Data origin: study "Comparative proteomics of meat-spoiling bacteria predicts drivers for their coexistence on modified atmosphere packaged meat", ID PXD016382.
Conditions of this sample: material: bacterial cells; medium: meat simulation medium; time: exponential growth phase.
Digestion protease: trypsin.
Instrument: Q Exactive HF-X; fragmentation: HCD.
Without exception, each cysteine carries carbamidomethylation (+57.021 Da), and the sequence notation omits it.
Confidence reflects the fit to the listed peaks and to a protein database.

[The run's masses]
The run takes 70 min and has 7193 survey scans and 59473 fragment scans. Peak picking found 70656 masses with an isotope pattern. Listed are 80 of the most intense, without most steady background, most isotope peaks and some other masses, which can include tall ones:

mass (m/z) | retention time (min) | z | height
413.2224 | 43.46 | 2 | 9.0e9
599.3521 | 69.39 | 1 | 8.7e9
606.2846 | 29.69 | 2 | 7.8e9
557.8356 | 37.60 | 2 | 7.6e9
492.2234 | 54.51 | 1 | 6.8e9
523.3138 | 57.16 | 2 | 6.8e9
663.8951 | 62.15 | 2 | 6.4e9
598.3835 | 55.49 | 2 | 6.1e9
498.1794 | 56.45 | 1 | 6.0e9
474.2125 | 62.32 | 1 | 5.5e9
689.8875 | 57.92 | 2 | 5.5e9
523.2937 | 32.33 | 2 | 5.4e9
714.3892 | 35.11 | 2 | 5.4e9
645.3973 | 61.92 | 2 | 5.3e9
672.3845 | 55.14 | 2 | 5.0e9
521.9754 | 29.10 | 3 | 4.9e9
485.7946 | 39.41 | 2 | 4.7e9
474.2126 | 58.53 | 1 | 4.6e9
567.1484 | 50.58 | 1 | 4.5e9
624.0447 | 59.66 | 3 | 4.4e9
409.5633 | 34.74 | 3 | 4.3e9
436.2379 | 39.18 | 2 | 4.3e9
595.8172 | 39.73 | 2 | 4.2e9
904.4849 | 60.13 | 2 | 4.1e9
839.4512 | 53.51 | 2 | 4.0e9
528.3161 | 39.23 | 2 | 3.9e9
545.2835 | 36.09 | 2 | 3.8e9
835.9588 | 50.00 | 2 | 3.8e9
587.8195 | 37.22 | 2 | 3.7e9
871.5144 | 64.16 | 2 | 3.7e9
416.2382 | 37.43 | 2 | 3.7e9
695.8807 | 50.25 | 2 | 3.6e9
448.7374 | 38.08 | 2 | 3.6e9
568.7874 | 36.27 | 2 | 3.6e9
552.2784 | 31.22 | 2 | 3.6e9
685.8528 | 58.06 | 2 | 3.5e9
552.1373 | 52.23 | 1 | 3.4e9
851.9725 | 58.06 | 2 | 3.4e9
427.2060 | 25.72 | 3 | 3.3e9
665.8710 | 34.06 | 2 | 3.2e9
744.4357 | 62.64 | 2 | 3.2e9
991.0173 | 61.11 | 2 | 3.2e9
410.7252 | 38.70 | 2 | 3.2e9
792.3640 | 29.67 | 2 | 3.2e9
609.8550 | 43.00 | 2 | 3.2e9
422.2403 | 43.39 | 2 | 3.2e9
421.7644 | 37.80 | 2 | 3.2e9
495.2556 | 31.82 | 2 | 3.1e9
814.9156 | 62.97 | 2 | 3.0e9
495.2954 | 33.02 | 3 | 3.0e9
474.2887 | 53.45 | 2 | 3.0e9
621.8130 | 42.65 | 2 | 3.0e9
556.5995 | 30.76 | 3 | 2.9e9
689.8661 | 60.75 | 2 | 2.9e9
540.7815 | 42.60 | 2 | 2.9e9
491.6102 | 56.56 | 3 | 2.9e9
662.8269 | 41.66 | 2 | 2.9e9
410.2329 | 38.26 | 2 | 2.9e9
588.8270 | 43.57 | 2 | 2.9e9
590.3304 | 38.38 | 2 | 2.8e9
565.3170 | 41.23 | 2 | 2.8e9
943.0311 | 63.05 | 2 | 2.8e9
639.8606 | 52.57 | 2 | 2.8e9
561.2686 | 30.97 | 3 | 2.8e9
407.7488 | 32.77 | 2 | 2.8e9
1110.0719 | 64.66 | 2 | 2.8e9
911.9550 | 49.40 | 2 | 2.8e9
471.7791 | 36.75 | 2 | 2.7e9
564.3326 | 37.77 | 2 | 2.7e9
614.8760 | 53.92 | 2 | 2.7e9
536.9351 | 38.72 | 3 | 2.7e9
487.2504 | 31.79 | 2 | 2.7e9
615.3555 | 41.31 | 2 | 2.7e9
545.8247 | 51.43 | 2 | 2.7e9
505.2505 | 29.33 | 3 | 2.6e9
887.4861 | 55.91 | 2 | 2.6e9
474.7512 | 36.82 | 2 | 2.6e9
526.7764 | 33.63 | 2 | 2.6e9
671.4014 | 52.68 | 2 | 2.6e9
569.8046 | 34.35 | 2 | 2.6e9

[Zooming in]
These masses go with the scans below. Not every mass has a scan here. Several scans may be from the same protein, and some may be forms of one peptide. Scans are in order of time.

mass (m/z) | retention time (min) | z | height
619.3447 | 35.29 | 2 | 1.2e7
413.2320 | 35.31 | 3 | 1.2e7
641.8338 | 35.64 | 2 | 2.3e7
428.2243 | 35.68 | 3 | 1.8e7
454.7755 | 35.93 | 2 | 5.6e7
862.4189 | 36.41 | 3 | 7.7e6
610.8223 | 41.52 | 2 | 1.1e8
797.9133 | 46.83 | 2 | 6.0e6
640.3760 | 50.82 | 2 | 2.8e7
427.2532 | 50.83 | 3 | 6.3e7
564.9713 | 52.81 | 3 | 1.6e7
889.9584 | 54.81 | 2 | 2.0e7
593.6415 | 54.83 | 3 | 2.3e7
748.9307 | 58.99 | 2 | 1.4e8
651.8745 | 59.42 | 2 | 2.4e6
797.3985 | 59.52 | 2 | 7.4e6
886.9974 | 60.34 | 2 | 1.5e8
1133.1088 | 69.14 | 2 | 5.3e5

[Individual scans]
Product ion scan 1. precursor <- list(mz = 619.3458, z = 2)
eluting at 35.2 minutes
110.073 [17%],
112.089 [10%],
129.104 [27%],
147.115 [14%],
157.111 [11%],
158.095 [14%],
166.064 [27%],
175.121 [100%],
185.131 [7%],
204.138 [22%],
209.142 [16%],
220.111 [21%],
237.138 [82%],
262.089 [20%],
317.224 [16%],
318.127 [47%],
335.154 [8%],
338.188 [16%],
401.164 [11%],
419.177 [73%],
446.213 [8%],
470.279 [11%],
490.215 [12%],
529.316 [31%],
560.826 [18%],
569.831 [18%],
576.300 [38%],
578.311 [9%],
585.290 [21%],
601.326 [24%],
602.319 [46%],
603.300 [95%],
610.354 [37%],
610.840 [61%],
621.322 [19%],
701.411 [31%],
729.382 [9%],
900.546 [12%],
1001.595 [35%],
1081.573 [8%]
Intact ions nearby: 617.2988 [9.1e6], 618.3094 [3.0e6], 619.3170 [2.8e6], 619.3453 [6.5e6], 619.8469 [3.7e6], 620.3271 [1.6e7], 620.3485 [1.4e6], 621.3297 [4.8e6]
What it could be:
1) RTSVSAFSNIR (0.90)
From: DNA gyrase subunit A (gyrA, A0A2R8A4Q2)
Ion assignments: 158.095 [y1-NH3] | 175.121 [y1] | 585.290 [b6-NH3] | 602.319 [b6] | 1081.573 [y10]

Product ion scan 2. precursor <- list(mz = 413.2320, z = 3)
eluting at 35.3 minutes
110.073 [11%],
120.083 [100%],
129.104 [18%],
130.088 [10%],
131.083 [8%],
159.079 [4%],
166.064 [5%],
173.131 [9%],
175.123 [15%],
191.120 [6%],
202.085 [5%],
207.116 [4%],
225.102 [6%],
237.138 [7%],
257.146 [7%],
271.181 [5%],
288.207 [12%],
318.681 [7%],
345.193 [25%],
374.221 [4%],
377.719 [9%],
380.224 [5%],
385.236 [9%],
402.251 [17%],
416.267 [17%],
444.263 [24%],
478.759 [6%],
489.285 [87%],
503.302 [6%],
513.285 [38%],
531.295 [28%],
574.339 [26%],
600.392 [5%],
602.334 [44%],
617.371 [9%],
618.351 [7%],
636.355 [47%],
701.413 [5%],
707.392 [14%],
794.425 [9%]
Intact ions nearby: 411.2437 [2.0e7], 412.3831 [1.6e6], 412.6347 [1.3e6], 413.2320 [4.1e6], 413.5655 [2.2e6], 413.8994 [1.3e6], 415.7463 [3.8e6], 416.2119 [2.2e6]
What it could be:
1) RTSVSAFSNIR (0.99)
From: DNA gyrase subunit A (gyrA, A0A2R8A4Q2)
Ion assignments: 120.083 [imm. F] | 131.083 [int(SA-CO)] | 159.079 [int(SA)] | 175.123 [y1] | 202.085 [int(SN)] | 257.146 [b5-H2O++] | 271.181 [y2-NH3] | 288.207 [y2] | 318.681 [y5++] | 345.193 [b3] | 402.251 [y3] | 416.267 [a4] | 444.263 [b4] | 489.285 [y4] | 503.302 [a5] | 513.285 [b5-H2O] | 531.295 [b5] | 574.339 [a6] | 602.334 [b6] | 636.355 [y5] | 707.392 [y6] | 794.425 [y7]

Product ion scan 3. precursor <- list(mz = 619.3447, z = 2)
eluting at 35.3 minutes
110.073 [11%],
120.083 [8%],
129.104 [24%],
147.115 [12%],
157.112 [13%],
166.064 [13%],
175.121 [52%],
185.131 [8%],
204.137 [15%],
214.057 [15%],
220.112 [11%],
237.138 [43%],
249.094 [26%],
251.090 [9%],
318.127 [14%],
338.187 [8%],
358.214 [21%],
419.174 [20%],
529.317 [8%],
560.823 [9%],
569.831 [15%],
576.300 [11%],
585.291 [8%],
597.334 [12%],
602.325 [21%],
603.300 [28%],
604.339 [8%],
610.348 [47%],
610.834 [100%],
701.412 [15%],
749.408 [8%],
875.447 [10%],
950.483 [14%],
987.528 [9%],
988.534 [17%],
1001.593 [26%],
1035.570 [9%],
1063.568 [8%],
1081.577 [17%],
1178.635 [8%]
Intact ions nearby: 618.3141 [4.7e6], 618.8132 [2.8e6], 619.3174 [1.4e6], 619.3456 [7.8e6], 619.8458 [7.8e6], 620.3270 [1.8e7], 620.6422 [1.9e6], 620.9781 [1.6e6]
What it could be:
1) RTSVSAFSNIR (0.99)
From: DNA gyrase subunit A (gyrA, A0A2R8A4Q2)
Ion assignments: 120.083 [imm. F] | 157.112 [y1-H2O] | 175.121 [y1] | 610.834 [parent-NH3++] | 749.408 [b7] | 950.483 [b9] | 1035.570 [a10] | 1063.568 [b10] | 1081.577 [y10]

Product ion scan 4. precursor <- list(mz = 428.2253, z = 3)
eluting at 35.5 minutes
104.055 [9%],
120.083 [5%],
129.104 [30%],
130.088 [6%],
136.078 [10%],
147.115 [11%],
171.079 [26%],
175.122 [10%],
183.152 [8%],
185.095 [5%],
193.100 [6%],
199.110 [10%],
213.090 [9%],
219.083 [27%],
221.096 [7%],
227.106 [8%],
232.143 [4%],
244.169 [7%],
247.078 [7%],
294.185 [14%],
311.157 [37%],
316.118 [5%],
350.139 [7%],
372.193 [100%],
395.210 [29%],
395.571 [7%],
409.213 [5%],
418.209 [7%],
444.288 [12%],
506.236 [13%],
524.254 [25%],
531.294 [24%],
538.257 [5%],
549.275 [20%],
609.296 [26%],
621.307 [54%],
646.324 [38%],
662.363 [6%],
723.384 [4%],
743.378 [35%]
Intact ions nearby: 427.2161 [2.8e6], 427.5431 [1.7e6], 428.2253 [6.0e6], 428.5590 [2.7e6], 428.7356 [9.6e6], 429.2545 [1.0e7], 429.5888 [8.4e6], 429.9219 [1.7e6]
What it could be:
1) AKGYEIPEYGR (0.99)
From: DNA gyrase subunit A (gyrA, A0A2R8A4Q2)
Ion assignments: 120.083 [b3-H2O++] | 136.078 [imm. Y] | 175.122 [y1] | 232.143 [y2] | 311.157 [y5++] | 350.139 [int(GYE)] | 395.210 [y3] | 524.254 [y4] | 549.275 [b5] | 621.307 [y5] | 662.363 [b6]
Another precursor seems to contribute: LPDLNER/2 at m/z 428.74, with 418.209 [y3] | 531.294 [y4] | 646.324 [y5] | 743.378 [y6]

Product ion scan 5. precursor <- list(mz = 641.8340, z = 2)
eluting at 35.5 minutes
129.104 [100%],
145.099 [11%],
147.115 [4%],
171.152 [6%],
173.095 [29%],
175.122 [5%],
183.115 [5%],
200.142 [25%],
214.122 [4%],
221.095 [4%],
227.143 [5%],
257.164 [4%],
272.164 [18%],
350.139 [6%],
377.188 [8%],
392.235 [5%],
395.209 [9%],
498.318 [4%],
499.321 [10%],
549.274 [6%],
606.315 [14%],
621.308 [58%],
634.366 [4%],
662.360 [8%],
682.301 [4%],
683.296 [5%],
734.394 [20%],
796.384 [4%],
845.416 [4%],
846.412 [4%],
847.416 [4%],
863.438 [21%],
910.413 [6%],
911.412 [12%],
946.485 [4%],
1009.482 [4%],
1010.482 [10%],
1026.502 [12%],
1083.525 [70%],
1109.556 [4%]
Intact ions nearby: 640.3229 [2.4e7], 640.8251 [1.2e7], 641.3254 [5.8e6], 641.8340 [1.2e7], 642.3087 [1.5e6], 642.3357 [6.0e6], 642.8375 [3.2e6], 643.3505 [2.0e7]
The same neutral mass as scan 4, in a different charge state and at about the same time. Recurring here: that scan's b5, b6, y1, y3 and y5.
What it could be:
1) AKGYEIPEYGR (0.99)
From: DNA gyrase subunit A (gyrA, A0A2R8A4Q2)
Ion assignments: 175.122 [y1] | 183.115 [b2-NH3] | 200.142 [b2] | 221.095 [int(GY)] | 257.164 [b3] | 350.139 [int(GYE)] | 395.209 [y3] | 549.274 [b5] | 606.315 [y10++] | 621.308 [y5] | 634.366 [a6] | 662.360 [b6] | 734.394 [y6] | 846.412 [y7-NH3] | 863.438 [y7] | 1009.482 [y8-NH3] | 1026.502 [y8] | 1083.525 [y9]

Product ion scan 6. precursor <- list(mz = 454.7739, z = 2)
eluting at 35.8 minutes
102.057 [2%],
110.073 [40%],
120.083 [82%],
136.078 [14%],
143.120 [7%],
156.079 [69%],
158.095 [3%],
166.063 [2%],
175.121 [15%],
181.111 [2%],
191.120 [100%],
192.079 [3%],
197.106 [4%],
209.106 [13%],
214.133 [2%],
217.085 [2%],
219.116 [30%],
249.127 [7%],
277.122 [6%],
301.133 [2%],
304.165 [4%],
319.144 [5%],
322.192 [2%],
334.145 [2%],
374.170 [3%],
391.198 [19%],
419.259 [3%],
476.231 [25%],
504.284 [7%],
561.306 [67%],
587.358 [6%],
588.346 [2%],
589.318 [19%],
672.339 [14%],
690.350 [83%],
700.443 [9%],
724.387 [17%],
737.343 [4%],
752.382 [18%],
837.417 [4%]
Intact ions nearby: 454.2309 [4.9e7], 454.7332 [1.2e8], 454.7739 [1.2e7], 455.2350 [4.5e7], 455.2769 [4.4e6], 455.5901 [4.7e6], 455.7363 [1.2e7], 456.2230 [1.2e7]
What it could be:
1) AHILEGLR (0.90)
From: DNA gyrase subunit A (gyrA, A0A2R8A4Q2)
Ion assignments: 102.057 [imm. E] | 110.073 [imm. H] | 158.095 [y1-NH3] | 175.121 [y1] | 181.111 [a2] | 209.106 [b2] | 322.192 [b3] | 419.259 [y7++] | 587.358 [y5] | 700.443 [y6]
Another precursor seems to contribute: AFEGLSER/2 at m/z 454.73, with 219.116 [b2] | 304.165 [y2] | 391.198 [y3] | 504.284 [y4] | 561.306 [y5] | 690.350 [y6] | 837.417 [y7]

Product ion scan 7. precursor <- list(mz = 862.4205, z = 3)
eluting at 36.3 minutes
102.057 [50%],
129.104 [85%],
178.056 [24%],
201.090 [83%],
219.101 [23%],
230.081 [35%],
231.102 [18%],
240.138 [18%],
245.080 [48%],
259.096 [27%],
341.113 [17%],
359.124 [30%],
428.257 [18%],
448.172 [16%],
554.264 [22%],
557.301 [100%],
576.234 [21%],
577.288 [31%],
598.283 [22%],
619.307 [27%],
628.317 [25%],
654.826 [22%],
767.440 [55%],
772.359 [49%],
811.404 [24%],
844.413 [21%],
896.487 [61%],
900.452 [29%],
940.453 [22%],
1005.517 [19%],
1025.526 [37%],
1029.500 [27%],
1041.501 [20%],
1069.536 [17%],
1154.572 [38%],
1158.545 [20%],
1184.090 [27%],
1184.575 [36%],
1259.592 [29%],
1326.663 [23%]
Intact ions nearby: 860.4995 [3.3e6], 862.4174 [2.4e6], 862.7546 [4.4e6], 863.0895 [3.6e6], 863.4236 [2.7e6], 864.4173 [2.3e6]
What it could be:
1) KVEAEPIEEETATEEKPVQNDEA (0.99)
From: DNA gyrase subunit A (gyrA, A0A2R8A4Q2)
Ion assignments: 102.057 [imm. E] | 201.090 [y2-H2O] | 219.101 [y2] | 230.081 [int(ND)] | 231.102 [int(ET)] | 245.080 [int(DE)] | 259.096 [int(EE)] | 341.113 [int(NDE-H2O)] | 359.124 [int(NDE)] | 428.257 [b4] | 448.172 [y4] | 554.264 [int(PVQND)] | 557.301 [b5] | 576.234 [y5] | 598.283 [int(PIEEE)] | 619.307 [b11-H2O++] | 628.317 [b11++] | 654.826 [b12-H2O++] | 767.440 [b7] | 772.359 [y7] | 896.487 [b8] | 900.452 [y8] | 1005.517 [b18++] | 1025.526 [b9] | 1029.500 [y9] | 1069.536 [b19++] | 1154.572 [b10] | 1158.545 [y10] | 1184.090 [b21++] | 1259.592 [y11] | 1326.663 [b12]

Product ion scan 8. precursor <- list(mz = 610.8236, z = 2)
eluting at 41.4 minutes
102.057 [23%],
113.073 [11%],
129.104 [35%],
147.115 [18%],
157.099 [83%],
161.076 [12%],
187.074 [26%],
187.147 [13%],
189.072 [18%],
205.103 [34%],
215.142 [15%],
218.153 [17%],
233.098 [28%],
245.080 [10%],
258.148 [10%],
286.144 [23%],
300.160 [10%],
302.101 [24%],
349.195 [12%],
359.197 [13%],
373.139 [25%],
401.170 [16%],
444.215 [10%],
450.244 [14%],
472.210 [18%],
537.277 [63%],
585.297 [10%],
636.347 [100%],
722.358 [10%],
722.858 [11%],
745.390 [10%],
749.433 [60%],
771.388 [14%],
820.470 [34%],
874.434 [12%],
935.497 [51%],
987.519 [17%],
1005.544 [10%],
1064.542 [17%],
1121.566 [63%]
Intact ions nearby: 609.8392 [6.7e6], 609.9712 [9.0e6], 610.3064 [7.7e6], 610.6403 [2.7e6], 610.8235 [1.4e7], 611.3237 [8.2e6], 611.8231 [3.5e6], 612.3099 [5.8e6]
What it could be:
1) VGEDAIVSTMAK (0.99)
From: DNA gyrase subunit A (gyrA, A0A2R8A4Q2)
Ion assignments: 102.057 [imm. E] | 129.104 [a2] | 147.115 [y1] | 157.099 [b2] | 187.074 [int(GE)] | 205.103 [int(TM-CO)] | 218.153 [y2] | 233.098 [int(TM)] | 245.080 [int(ED)] | 258.148 [a3] | 286.144 [b3] | 300.160 [int(DAI)] | 302.101 [int(GED)] | 349.195 [y3] | 373.139 [int(GEDA)] | 401.170 [b4] | 444.215 [a5] | 450.244 [y4] | 472.210 [b5] | 537.277 [y5] | 585.297 [b6] | 636.347 [y6] | 749.433 [y7] | 820.470 [y8] | 935.497 [y9] | 1064.542 [y10] | 1121.566 [y11]

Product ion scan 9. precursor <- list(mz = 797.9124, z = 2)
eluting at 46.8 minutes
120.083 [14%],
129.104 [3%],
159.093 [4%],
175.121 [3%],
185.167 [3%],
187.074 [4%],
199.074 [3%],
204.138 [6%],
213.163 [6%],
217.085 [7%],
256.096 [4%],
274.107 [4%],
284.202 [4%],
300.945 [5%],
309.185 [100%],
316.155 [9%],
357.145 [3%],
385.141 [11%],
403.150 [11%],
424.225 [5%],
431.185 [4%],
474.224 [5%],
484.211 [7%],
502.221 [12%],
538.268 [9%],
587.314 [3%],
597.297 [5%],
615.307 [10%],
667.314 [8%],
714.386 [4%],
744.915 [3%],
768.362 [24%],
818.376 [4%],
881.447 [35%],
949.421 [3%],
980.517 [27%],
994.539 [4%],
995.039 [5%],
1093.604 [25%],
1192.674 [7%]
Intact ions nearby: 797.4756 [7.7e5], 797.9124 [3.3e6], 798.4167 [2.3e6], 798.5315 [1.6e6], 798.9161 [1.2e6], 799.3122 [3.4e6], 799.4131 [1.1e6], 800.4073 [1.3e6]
What it could be:
1) ADSEVLVITENGYGK (0.99)
From: DNA gyrase subunit A (gyrA, A0A2R8A4Q2)
Ion assignments: 129.104 [y1-H2O] | 185.167 [int(VL-CO)] | 187.074 [b2] | 199.074 [int(SE-H2O)] | 204.138 [y2] | 213.163 [int(VL)] | 217.085 [int(SE)] | 256.096 [b3-H2O] | 274.107 [b3] | 316.155 [int(SEV)] | 385.141 [b4-H2O] | 403.150 [b4] | 424.225 [y4] | 431.185 [int(DSEV)] | 474.224 [a5] | 484.211 [b5-H2O] | 502.221 [b5] | 538.268 [y5] | 587.314 [a6] | 597.297 [b6-H2O] | 615.307 [b6] | 667.314 [y6] | 768.362 [y7] | 881.447 [y8] | 980.517 [y9] | 1093.604 [y10] | 1192.674 [y11]

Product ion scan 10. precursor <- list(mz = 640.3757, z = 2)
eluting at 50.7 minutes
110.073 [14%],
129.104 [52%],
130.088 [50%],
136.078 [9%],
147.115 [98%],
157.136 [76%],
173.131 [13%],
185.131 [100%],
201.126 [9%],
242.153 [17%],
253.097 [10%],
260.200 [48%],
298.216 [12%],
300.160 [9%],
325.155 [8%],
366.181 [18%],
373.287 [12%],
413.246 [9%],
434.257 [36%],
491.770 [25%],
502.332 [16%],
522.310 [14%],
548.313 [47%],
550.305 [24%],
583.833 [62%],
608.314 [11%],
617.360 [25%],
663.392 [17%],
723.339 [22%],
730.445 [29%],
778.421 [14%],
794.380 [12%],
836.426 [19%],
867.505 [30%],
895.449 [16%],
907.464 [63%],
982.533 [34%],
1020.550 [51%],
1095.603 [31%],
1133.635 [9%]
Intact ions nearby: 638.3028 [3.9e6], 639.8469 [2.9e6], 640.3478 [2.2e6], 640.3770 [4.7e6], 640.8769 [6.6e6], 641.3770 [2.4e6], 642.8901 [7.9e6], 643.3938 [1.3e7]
What it could be:
1) IALDHIDEIIK (0.99)
From: DNA gyrase subunit A (gyrA, A0A2R8A4Q2)
Ion assignments: 110.073 [imm. H] | 129.104 [y1-H2O] | 130.088 [y1-NH3] | 147.115 [y1] | 157.136 [a2] | 185.131 [b2] | 253.097 [int(DH)] | 260.200 [y2] | 298.216 [b3] | 300.160 [int(ALD)] | 366.181 [int(LDH)] | 373.287 [y3] | 413.246 [b4] | 434.257 [y7++] | 491.770 [y8++] | 502.332 [y4] | 522.310 [a5] | 548.313 [y9++] | 550.305 [b5] | 583.833 [y10++] | 617.360 [y5] | 663.392 [b6] | 730.445 [y6] | 778.421 [b7] | 867.505 [y7] | 907.464 [b8] | 982.533 [y8] | 1020.550 [b9] | 1133.635 [b10]

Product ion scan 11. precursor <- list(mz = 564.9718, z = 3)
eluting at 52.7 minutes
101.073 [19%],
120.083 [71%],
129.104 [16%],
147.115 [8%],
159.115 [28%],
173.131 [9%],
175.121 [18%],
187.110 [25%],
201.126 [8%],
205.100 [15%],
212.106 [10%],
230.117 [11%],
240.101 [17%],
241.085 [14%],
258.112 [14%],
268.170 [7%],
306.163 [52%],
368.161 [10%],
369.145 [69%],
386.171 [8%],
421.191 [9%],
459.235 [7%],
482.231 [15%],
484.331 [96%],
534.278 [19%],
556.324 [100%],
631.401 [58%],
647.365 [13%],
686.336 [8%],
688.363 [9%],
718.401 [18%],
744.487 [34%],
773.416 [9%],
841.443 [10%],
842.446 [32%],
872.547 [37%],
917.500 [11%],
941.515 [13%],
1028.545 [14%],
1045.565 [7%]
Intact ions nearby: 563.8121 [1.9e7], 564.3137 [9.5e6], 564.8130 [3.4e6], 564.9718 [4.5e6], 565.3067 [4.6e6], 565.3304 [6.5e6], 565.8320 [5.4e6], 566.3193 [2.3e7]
What it could be:
1) FGLSDKQAQAILDMR (0.99)
From: DNA gyrase subunit A (gyrA, A0A2R8A4Q2)
Ion assignments: 101.073 [imm. Q] | 120.083 [imm. F] | 175.121 [y1] | 205.100 [b2] | 306.163 [y2] | 421.191 [y3] | 534.278 [y4] | 647.365 [y5] | 688.363 [y12++] | 718.401 [y6] | 773.416 [y14++] | 917.500 [y8] | 1045.565 [y9]
Another precursor seems to contribute: QEQLFPLVR/2 at m/z 565.33, with 258.112 [b2] | 386.171 [b3] | 484.331 [y4] | 631.401 [y5] | 744.487 [y6] | 872.547 [y7]

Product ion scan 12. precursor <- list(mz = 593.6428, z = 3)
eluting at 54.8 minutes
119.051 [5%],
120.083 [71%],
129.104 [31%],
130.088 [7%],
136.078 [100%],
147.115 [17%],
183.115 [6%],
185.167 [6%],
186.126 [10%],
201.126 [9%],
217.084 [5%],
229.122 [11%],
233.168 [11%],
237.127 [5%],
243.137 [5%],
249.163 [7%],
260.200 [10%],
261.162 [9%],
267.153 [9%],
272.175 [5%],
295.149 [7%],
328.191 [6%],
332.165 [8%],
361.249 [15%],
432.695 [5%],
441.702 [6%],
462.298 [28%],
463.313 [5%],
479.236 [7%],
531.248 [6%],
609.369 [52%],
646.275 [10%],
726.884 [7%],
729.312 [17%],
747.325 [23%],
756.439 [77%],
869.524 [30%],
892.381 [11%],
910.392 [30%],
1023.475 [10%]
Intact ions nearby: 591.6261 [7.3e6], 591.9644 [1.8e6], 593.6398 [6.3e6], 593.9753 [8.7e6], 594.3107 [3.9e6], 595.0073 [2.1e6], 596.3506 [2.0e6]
What it could be:
1) GKSEEDTYLFFTTLK (0.99)
From: DNA gyrase subunit A (gyrA, A0A2R8A4Q2)
Ion assignments: 120.083 [imm. F] | 129.104 [y1-H2O] | 130.088 [y1-NH3] | 136.078 [imm. Y] | 147.115 [y1] | 186.126 [b2] | 217.084 [int(SE)] | 233.168 [int(LF-CO)] | 260.200 [y2] | 261.162 [int(LF)] | 267.153 [int(FF-CO)] | 295.149 [int(FF)] | 361.249 [y3] | 462.298 [y4] | 531.248 [b5] | 609.369 [y5] | 646.275 [b6] | 729.312 [b7-H2O] | 747.325 [b7] | 756.439 [y6] | 869.524 [y7] | 892.381 [b8-H2O] | 910.392 [b8] | 1023.475 [b9]

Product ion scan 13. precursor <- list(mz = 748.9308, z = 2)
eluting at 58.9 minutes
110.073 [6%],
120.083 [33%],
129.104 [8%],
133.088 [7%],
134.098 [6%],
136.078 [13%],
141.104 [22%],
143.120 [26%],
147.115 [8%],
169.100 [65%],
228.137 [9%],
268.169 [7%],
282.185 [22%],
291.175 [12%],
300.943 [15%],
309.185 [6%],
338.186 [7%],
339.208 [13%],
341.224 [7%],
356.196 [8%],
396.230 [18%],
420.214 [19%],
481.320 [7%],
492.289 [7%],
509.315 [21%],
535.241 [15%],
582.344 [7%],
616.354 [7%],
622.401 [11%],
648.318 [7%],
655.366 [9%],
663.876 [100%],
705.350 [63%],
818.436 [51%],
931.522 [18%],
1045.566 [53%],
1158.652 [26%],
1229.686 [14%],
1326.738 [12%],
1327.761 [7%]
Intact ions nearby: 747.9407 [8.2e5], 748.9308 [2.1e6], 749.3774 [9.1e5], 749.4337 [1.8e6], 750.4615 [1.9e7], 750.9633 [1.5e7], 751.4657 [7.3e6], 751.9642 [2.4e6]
What it could be:
1) GIPAINLLGIDSGEK (0.99)
From: DNA gyrase subunit A (gyrA, A0A2R8A4Q2)
Ion assignments: 129.104 [y1-H2O] | 141.104 [int(PA-CO)] | 143.120 [a2] | 147.115 [y1] | 169.100 [int(PA)] | 228.137 [int(IN)] | 268.169 [b3] | 282.185 [int(IPA)] | 339.208 [b4] | 341.224 [int(INL)] | 396.230 [int(PAIN)] | 420.214 [y4] | 509.315 [int(PAINL)] | 535.241 [y5] | 622.401 [int(PAINLL)] | 655.366 [y13-NH3++] | 663.876 [y13++] | 705.350 [y7] | 818.436 [y8] | 931.522 [y9] | 1045.566 [y10] | 1158.652 [y11] | 1229.686 [y12] | 1326.738 [y13]

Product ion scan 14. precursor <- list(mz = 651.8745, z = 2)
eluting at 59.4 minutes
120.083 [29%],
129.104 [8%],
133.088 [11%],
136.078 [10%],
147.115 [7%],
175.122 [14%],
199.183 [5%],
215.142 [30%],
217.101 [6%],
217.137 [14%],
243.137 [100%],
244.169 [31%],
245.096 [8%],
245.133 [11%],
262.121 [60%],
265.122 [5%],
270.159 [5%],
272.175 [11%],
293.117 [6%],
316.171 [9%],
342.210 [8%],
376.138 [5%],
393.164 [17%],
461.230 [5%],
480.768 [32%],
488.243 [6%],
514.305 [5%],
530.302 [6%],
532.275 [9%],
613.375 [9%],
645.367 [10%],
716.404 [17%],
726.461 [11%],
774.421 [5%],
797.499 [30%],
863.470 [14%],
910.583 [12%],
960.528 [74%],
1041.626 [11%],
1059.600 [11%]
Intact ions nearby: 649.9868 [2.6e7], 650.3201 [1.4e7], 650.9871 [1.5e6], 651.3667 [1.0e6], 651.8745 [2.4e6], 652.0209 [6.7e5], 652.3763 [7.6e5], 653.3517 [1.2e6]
What it could be:
1) FNMLAIVNGVPK (0.99)
From: DNA gyrase subunit A (gyrA, A0A2R8A4Q2)
Ion assignments: 120.083 [imm. F] | 129.104 [y1-H2O] | 147.115 [y1] | 244.169 [y2] | 245.096 [b2-NH3] | 262.121 [b2] | 316.171 [int(MLA)] | 376.138 [b3-NH3] | 393.164 [b3] | 488.243 [b4-H2O] | 514.305 [y5] | 613.375 [y6] | 726.461 [y7] | 797.499 [y8] | 910.583 [y9] | 1041.626 [y10]

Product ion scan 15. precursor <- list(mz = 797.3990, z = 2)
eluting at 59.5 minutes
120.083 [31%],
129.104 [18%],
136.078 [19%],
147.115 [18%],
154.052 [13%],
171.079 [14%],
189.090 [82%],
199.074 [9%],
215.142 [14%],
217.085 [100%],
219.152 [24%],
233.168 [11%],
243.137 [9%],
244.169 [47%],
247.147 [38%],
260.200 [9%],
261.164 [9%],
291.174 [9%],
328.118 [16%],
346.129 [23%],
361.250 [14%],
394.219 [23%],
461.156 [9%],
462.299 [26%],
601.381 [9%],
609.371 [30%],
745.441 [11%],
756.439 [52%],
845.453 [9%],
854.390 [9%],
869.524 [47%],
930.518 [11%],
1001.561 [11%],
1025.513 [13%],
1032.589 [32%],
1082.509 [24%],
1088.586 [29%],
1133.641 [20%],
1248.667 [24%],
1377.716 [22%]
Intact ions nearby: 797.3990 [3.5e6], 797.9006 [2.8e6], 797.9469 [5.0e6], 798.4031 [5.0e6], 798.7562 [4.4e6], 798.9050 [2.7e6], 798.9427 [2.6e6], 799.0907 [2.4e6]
Compared with scan 12, this peptide measures about 185.12 Da lighter. Shared peaks include that scan's y1, y2, y3, y4, y5, y6 and y7. Shifted by that mass: scan 12's b5 to 346.129 (b3 here), b6 to 461.156 (b4 here).
What it could be:
1) SEEDTYLFFTTLK (0.99)
From: DNA gyrase subunit A (gyrA, A0A2R8A4Q2)
Ion assignments: 120.083 [imm. F] | 129.104 [y1-H2O] | 136.078 [imm. Y] | 147.115 [y1] | 189.090 [a2] | 199.074 [b2-H2O] | 215.142 [int(TL)] | 217.085 [b2] | 233.168 [int(LF-CO)] | 260.200 [y2] | 261.164 [int(LF)] | 328.118 [b3-H2O] | 346.129 [b3] | 361.250 [y3] | 461.156 [b4] | 462.299 [y4] | 609.371 [y5] | 756.439 [y6] | 869.524 [y7] | 1032.589 [y8] | 1133.641 [y9] | 1248.667 [y10] | 1377.716 [y11]
Another precursor seems to contribute: FVFLSANAGSPFIPK/2 at m/z 797.95, with 244.169 [y2] | 247.147 [b2] | 394.219 [b3] | 601.381 [y5] | 930.518 [y9] | 1001.561 [y10] | 1088.586 [y11]

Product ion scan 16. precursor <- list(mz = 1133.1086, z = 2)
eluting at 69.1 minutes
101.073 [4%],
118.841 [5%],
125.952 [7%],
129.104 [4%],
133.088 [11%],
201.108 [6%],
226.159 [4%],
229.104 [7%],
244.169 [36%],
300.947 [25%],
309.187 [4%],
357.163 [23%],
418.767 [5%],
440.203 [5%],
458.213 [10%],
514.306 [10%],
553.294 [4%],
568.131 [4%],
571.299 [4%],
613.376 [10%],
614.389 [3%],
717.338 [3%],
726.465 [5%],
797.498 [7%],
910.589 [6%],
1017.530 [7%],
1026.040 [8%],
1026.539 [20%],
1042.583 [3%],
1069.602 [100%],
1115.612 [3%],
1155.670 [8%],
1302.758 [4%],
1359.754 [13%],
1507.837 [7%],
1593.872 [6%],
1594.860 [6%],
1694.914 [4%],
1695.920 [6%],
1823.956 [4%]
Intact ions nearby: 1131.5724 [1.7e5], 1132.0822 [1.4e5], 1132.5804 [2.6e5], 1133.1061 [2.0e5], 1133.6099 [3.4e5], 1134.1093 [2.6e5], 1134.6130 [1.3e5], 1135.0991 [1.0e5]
Relative to scan 14, this peptide measures about 962.47 Da heavier. The peaks in common include that scan's y2, y5, y6, y7, y8 and y9.
What it could be:
1) LTPMQTSFGFNMLAIVNGVPK (0.99)
From: DNA gyrase subunit A (gyrA, A0A2R8A4Q2)
Ion assignments: 101.073 [imm. Q] | 129.104 [y1-H2O] | 226.159 [y2-H2O] | 244.169 [y2] | 357.163 [int(PMQ)] | 458.213 [int(TPMQ)] | 514.306 [y5] | 553.294 [b5-H2O] | 571.299 [b5] | 613.376 [y6] | 726.465 [y7] | 797.498 [y8] | 910.589 [y9] | 1017.530 [y19-NH3++] | 1026.040 [y19++] | 1026.539 [y19++ isotope] | 1155.670 [y11] | 1302.758 [y12] | 1359.754 [y13] | 1593.872 [y15] | 1694.914 [y16] | 1695.920 [y16 isotope]

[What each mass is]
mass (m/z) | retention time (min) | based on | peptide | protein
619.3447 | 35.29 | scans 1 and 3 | RTSVSAFSNIR | gyrA
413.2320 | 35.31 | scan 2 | RTSVSAFSNIR | gyrA
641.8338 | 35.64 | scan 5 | AKGYEIPEYGR | gyrA
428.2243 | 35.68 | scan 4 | AKGYEIPEYGR | gyrA
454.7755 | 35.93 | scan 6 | AHILEGLR | gyrA
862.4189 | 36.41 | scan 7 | KVEAEPIEEETATEEKPVQNDEA | gyrA
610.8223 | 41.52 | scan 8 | VGEDAIVSTMAK | gyrA
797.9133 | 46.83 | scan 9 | ADSEVLVITENGYGK | gyrA
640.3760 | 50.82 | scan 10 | IALDHIDEIIK | gyrA
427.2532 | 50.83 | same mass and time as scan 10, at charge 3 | IALDHIDEIIK | gyrA
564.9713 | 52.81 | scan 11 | FGLSDKQAQAILDMR | gyrA
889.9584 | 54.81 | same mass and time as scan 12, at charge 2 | GKSEEDTYLFFTTLK | gyrA
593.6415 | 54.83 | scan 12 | GKSEEDTYLFFTTLK | gyrA
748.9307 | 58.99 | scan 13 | GIPAINLLGIDSGEK | gyrA
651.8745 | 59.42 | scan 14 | FNMLAIVNGVPK | gyrA
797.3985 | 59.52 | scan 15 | SEEDTYLFFTTLK | gyrA
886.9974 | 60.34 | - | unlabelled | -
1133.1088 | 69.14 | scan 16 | LTPMQTSFGFNMLAIVNGVPK | gyrA

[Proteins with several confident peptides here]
- Scans 1, 2, 3, 4, 5, 6, 7, 8, 9, 10, 11, 12, 13, 14, 15 and 16: 13 peptides of DNA gyrase subunit A (gyrA, A0A2R8A4Q2). These scans cover residues 323-343, 377-395, 414-428, 569-579, 583-597, 606-620, 625-635, 708-722 and 795-828 of its 828 residues.